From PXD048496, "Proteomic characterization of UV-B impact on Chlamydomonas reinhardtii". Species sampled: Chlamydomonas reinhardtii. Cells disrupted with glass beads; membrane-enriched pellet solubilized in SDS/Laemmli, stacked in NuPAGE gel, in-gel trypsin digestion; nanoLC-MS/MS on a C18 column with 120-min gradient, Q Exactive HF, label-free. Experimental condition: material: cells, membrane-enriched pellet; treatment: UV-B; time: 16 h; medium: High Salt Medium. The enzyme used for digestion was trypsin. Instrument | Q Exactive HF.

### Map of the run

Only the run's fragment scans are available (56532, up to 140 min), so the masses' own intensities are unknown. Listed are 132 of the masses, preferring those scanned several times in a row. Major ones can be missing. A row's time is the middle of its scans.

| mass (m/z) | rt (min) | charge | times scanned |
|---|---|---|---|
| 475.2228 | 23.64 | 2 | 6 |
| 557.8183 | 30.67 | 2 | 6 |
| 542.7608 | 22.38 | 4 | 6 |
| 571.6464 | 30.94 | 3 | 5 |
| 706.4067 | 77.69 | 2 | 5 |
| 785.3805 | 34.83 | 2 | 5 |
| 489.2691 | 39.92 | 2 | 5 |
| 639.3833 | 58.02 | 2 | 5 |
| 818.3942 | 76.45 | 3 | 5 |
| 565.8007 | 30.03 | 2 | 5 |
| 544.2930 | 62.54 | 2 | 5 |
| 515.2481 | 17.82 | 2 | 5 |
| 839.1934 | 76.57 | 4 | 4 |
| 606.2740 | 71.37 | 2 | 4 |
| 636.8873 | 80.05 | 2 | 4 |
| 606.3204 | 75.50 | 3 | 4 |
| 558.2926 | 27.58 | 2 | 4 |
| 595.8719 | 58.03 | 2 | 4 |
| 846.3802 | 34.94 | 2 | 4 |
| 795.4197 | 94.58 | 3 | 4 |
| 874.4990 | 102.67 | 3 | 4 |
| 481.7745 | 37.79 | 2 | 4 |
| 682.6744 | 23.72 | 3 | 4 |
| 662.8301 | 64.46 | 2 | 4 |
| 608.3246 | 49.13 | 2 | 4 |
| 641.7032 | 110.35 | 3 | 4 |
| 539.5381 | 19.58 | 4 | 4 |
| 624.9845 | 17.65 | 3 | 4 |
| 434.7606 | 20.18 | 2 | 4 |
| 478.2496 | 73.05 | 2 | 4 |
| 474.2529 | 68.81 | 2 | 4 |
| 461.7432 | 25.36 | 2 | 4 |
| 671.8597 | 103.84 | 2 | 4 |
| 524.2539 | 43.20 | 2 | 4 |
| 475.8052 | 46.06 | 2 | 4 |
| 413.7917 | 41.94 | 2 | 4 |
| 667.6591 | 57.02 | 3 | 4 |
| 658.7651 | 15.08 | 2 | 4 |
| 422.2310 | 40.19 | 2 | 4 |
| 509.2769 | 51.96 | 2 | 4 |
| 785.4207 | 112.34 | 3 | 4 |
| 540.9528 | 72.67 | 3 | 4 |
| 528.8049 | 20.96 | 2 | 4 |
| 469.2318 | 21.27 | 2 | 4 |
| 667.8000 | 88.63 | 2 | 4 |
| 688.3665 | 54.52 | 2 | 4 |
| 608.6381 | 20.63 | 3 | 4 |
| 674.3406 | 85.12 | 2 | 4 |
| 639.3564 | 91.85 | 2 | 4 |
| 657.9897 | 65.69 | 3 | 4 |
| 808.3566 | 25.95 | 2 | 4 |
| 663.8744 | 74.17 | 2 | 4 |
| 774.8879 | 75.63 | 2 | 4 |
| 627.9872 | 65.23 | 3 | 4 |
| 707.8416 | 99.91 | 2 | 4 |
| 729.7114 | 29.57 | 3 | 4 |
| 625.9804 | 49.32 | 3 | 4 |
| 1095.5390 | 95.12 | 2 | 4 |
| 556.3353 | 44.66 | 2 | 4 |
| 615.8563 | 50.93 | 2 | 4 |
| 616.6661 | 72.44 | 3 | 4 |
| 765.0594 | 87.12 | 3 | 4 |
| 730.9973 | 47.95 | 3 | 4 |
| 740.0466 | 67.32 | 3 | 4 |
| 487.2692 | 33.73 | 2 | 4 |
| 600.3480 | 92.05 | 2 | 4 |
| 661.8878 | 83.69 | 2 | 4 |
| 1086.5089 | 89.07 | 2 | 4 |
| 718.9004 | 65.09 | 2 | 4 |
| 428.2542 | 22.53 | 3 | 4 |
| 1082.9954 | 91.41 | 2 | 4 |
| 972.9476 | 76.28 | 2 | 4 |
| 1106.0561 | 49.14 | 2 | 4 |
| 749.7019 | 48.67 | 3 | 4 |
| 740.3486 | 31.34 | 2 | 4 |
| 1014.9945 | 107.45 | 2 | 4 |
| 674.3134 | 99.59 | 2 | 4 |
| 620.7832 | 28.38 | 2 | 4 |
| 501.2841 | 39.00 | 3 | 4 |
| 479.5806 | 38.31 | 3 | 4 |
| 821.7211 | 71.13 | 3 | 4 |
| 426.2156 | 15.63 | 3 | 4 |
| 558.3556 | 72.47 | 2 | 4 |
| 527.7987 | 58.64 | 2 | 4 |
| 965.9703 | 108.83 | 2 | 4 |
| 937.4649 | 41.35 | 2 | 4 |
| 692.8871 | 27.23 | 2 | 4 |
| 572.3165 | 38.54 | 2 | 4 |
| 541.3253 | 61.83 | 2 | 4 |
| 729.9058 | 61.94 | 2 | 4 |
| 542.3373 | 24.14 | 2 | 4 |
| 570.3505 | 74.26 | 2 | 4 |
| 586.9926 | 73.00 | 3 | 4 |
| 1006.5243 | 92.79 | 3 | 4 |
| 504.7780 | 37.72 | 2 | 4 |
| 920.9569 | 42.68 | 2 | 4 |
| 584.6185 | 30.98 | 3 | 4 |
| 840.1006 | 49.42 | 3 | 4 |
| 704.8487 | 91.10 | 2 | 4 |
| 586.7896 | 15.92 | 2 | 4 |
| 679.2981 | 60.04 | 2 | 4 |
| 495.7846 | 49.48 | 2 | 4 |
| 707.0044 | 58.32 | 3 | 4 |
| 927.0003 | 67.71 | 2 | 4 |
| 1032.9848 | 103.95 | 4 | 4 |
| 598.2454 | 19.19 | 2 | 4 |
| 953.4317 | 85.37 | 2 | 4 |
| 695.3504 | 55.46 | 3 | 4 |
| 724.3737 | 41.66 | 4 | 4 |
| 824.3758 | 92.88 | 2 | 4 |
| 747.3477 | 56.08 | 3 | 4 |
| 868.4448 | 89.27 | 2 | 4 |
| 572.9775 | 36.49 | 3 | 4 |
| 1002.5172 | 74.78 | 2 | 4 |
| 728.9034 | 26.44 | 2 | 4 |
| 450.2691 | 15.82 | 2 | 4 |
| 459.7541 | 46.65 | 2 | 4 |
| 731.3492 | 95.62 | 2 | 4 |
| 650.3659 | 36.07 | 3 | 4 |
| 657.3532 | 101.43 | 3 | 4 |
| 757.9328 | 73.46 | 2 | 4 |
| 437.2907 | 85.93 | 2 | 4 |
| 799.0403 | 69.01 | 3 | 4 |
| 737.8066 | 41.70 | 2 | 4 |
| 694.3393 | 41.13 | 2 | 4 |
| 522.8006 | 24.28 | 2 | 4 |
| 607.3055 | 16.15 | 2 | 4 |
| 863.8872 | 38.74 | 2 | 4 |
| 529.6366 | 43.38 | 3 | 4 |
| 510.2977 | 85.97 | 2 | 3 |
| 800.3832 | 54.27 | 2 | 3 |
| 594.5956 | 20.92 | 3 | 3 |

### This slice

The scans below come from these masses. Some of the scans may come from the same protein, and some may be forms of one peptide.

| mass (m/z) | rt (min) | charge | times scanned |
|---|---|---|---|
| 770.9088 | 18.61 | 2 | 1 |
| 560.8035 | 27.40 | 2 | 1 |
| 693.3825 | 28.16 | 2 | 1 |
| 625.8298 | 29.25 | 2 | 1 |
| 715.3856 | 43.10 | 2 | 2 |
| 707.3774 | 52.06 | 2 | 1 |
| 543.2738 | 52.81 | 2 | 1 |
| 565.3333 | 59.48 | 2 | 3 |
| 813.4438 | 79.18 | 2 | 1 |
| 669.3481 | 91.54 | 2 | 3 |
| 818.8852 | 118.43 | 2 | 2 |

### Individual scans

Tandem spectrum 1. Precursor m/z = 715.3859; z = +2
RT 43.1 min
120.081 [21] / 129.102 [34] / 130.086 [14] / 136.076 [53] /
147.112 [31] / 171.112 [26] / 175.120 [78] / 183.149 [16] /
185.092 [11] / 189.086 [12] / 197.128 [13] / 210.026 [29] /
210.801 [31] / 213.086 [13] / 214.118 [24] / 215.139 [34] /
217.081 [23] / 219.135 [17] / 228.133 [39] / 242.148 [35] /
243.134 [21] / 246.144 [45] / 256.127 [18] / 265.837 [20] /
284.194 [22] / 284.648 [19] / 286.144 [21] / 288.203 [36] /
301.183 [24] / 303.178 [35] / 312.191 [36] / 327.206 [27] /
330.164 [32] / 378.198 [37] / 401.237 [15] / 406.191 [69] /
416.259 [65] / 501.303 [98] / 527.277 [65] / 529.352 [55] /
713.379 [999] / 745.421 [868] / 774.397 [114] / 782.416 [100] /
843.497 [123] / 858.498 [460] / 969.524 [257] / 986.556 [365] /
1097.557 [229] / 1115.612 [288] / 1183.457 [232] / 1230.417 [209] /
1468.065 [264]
Explained peaks: 171.112: b(2) | 175.120: y(1) | 189.086: SE-CO internal | 215.139: EL-CO internal | 217.081: SE internal | 228.133: b(3) | 242.148: QI internal | 243.134: EL internal | 303.178: y(2) | 330.164: ISE internal | 416.259: y(3) | 529.352: y(4) | 745.421: y(6) | 858.498: y(7) | 969.524: y(8)-NH3 | 986.556: y(8) | 1115.612: y(9)
Proposed sequence: LGGSEQISELIQR
Confidence: near certain

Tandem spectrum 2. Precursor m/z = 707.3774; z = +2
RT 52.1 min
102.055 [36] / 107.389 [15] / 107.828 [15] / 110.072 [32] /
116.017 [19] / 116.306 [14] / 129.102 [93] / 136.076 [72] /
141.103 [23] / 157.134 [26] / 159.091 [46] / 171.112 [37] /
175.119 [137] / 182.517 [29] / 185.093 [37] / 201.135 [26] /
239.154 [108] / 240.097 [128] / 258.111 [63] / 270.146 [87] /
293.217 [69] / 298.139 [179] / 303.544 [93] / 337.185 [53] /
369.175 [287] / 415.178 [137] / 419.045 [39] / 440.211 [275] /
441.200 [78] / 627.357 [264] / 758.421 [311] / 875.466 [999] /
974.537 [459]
Explained peaks: 102.055: a(1) | 171.112: AV internal | 175.119: y(1) | 270.146: a(3) | 298.139: b(3) | 369.175: b(4) | 440.211: b(5) | 627.357: y(6) | 875.466: y(8) | 974.537: y(9)
Proposed sequence: (fo)-TPAAAVTFANAPVR
Confidence: toss-up

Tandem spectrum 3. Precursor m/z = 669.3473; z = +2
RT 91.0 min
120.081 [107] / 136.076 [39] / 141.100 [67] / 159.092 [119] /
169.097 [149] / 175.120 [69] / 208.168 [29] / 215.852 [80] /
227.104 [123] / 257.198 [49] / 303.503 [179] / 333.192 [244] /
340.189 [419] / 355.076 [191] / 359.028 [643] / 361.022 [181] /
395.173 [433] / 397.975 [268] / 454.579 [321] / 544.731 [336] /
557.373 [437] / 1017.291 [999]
Explained peaks: no assignments
Proposed sequence: no confident match

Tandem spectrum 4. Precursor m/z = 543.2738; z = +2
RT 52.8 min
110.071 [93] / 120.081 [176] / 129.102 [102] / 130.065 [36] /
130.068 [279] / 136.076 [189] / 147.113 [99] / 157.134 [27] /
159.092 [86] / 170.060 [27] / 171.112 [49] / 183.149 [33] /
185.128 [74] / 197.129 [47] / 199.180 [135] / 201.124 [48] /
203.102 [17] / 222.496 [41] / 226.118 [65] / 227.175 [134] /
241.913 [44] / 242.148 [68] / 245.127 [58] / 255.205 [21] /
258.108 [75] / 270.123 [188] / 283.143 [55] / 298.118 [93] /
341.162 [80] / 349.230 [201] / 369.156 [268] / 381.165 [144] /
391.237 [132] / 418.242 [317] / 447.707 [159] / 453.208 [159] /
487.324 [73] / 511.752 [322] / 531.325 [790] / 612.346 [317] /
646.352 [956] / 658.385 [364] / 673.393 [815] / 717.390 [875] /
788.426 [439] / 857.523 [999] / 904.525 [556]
Explained peaks: 159.092: imm W | 258.108: AAD internal | 270.123: a(2) | 298.118: b(2) | 341.162: a(3) | 369.156: b(3) | 418.242: y(4) | 531.325: y(5) | 646.352: y(6) | 717.390: y(7) | 788.426: y(8)
Proposed sequence: (pyro)-QWAADLGSVR
Confidence: near certain

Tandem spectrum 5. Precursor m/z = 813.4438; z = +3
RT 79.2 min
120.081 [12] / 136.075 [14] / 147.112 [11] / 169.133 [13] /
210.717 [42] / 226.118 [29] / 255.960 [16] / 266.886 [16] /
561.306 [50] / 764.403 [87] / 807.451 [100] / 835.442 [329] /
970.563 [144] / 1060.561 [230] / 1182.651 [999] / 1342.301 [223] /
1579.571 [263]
Explained peaks: 226.118: PQ internal | 764.403: b(6) | 807.451: precursor-H2O 3+ | 835.442: b(7) | 970.563: y(10) | 1060.561: b(9) | 1182.651: y(12)
Proposed sequence: (fo)-HRDTLLAPQPVPDEVAALAAVAR
Confidence: long shot

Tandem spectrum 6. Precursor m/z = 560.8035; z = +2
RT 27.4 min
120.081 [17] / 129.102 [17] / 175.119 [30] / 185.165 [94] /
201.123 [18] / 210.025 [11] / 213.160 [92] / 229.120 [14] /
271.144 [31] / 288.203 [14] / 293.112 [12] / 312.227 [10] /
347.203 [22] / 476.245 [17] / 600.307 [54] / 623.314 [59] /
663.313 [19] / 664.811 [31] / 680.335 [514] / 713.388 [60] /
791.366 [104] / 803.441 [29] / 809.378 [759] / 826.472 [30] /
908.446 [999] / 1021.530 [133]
Explained peaks: 120.081: imm F | 175.119: y(1) | 185.165: a(2) | 201.123: VE-CO internal | 213.160: b(2) | 229.120: VE internal | 312.227: b(3) | 347.203: y(3) | 476.245: y(4) | 623.314: y(5) | 663.313: y(6)-NH3 | 680.335: y(6) | 791.366: y(7)-H2O | 809.378: y(7) | 908.446: y(8) | 1021.530: y(9)
Proposed sequence: VLVEGFETAR
Confidence: near certain

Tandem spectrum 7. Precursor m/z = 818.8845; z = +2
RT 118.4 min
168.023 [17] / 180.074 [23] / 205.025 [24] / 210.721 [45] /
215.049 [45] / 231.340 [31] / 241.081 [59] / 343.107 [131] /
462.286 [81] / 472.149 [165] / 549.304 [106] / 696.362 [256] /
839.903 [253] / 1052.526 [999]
Explained peaks: 215.049: b(2) | 343.107: b(3) | 472.149: b(4) | 549.304: y(5) | 696.362: y(6) | 1052.526: y(9)
Proposed sequence: C(pyrocam)AQEIENLFTSVSR
Confidence: toss-up

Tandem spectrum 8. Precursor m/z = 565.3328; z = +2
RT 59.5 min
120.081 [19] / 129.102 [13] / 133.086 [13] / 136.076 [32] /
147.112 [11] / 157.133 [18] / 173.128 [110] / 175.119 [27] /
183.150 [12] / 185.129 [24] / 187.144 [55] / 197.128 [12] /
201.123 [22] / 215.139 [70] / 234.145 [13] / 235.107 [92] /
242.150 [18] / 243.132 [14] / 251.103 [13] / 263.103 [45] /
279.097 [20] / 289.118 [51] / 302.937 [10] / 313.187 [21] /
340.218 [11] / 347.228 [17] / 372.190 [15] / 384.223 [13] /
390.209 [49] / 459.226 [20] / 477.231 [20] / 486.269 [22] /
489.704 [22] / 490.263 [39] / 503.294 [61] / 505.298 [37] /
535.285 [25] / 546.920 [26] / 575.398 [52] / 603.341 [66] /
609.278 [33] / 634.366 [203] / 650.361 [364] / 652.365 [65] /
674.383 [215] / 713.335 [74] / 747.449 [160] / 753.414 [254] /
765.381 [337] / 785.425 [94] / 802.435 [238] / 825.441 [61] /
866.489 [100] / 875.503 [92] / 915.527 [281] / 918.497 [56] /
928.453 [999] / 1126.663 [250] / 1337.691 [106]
Explained peaks: 175.119: y(1) | 187.144: a(2) | 197.128: b(2)-H2O | 215.139: b(2) | 313.187: IQA internal | 490.263: y(4) | 603.341: y(5) | 674.383: y(6) | 802.435: y(7) | 825.441: b(8)-NH3 | 915.527: y(8)
Proposed sequence: TIIQAISDLR
Confidence: near certain
Probable co-eluting peptide: DFITFGTLSK, charge 2, m/z 564.80; its peaks: 147.112: y(1) | 234.145: y(2) | 263.103: b(2) | 347.228: y(3) | 477.231: b(4) | 505.298: y(5) | 652.365: y(6) | 753.414: y(7)

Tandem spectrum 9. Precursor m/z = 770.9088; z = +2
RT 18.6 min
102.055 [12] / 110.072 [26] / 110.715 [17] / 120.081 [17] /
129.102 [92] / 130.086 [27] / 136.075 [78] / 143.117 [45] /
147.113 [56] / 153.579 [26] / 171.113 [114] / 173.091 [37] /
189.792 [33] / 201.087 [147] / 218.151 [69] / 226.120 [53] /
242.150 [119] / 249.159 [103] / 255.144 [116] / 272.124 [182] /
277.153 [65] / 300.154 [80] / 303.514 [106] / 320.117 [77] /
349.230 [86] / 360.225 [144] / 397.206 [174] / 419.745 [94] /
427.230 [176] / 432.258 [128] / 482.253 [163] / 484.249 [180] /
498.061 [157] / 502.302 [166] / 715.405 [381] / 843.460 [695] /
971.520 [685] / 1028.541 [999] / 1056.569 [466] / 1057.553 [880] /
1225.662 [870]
Explained peaks: 102.055: imm E | 129.102: y(1)-H2O | 130.086: y(1)-NH3 | 143.117: a(2) | 147.113: y(1) | 171.113: b(2) | 173.091: AE-CO internal | 201.087: AE internal | 218.151: y(2) | 242.150: b(3) | 272.124: AEA internal | 300.154: VAE internal | 360.225: y(4) | 502.302: y(6) | 715.405: y(9) | 843.460: y(11) | 971.520: y(13) | 1028.541: y(14)
Proposed sequence: AVAEAAGGAGAAAAAAAAAK
Confidence: near certain

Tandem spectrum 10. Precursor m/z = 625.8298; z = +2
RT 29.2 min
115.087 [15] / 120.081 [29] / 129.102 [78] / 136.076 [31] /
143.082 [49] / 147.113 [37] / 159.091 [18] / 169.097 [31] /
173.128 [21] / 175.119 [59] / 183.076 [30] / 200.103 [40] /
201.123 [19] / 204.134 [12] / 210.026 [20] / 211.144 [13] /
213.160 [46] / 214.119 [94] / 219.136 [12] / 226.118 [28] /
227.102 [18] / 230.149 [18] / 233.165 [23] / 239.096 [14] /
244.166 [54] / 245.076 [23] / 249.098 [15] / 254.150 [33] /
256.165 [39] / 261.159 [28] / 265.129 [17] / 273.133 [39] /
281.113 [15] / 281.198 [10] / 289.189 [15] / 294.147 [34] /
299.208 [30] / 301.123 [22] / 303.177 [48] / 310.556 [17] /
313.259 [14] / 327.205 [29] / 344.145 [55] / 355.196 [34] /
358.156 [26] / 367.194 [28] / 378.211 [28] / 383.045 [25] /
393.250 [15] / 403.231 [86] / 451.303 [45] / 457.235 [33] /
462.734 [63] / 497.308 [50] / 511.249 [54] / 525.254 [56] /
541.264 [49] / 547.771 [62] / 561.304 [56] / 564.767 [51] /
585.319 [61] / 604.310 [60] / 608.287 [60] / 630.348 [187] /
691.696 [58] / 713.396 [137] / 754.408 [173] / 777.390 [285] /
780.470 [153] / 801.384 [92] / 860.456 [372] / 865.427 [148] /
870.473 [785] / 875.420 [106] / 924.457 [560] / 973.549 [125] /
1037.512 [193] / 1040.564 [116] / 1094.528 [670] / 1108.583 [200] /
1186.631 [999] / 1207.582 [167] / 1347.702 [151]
Explained peaks: 115.087: a(2) | 120.081: imm F | 129.102: y(1)-H2O | 143.082: b(2) | 147.113: y(1) | 201.123: y(2)-NH3 | 214.119: b(3) | 256.165: AAL internal | 289.189: y(3) | 299.208: a(4) | 327.205: b(4) | 403.231: y(4) | 462.734: y(8) 2+ | 630.348: y(6) | 713.396: y(7)-CH4SO | 777.390: y(7) | 924.457: y(8) | 973.549: y(9)-CH4SO | 1108.583: y(10)
Proposed sequence: AAALFM(ox)NINAAK
Confidence: near certain

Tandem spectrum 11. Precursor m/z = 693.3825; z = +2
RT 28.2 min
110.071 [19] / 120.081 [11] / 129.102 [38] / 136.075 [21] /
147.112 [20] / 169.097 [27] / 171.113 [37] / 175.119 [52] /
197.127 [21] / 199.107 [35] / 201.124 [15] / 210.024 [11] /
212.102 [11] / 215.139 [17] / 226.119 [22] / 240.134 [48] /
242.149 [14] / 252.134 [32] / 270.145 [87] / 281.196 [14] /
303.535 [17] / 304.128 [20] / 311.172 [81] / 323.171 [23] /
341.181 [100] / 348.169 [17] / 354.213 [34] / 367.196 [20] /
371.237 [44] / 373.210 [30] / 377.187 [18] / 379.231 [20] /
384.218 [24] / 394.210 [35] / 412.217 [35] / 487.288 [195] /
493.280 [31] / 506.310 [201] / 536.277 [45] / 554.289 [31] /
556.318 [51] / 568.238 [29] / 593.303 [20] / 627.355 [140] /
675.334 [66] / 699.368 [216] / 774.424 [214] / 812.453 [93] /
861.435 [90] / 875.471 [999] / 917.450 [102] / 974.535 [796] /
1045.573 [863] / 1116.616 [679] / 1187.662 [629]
Explained peaks: 120.081: imm F | 169.097: PA internal | 171.113: a(2) | 175.119: y(1) | 197.127: PV internal | 199.107: b(2) | 201.124: VT internal | 240.134: PAA internal | 242.149: a(3) | 252.134: b(3)-H2O | 270.145: b(3) | 311.172: PAAA internal | 323.171: b(4)-H2O | 341.181: b(4) | 354.213: y(3)-NH3 | 371.237: y(3) | 394.210: b(5)-H2O | 412.217: b(5) | 493.280: b(6)-H2O | 556.318: y(5) | 627.355: y(6) | 774.424: y(7) | 875.471: y(8) | 974.535: y(9) | 1045.573: y(10) | 1116.616: y(11) | 1187.662: y(12)
Proposed sequence: TPAAAVTFANAPVR
Confidence: near certain

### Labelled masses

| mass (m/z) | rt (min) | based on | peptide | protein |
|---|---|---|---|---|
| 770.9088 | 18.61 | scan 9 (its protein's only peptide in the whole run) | AVAEAAGGAGAAAAAAAAAK | glycerol-3-phosphate dehydrogenase (A0A2K3D061) (rests on one peptide) |
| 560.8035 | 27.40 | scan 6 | VLVEGFETAR | Uncharacterized protein (A0A2K3DD34) |
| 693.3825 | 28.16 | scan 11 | TPAAAVTFANAPVR | Uncharacterized protein (A0A2K3DNT9) |
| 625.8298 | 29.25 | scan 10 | AAALFM(ox)NINAAK | Uncharacterized protein (A0A2K3DD34) |
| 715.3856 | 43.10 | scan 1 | LGGSEQISELIQR | CCHC-type domain-containing protein (A0A2K3DC02) |
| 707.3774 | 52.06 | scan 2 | (fo)-TPAAAVTFANAPVR (only a guess) | Uncharacterized protein (A0A2K3DNT9), if the peptide is right |
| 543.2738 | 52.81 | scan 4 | (pyro)-QWAADLGSVR | CCHC-type domain-containing protein (A0A2K3DC02) |
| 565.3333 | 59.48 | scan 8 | TIIQAISDLR | Desiccation-related protein PCC13-62 (A8HQR8) |
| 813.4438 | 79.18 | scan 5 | (fo)-HRDTLLAPQPVPDEVAALAAVAR (only a guess) | Uncharacterized protein (A0A2K3DNT9), if the peptide is right |
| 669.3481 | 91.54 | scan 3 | not assigned | - |
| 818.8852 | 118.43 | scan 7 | C(pyrocam)AQEIENLFTSVSR (only a guess) | CCR4-NOT transcription complex subunit 1 (A0A2K3CYY3), if the peptide is right |

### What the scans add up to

- Scans 1 and 4: 2 peptides of CCHC-type domain-containing protein (CHLRE_06g298400v5, A0A2K3DC02). These scans cover residues 111-133 of its 302 residues.
- Scans 6 and 10: 2 peptides of Uncharacterized protein (CHLRE_09g397200v5, A0A2K3DD34). These scans cover residues 17-28 and 118-127 of its 547 residues.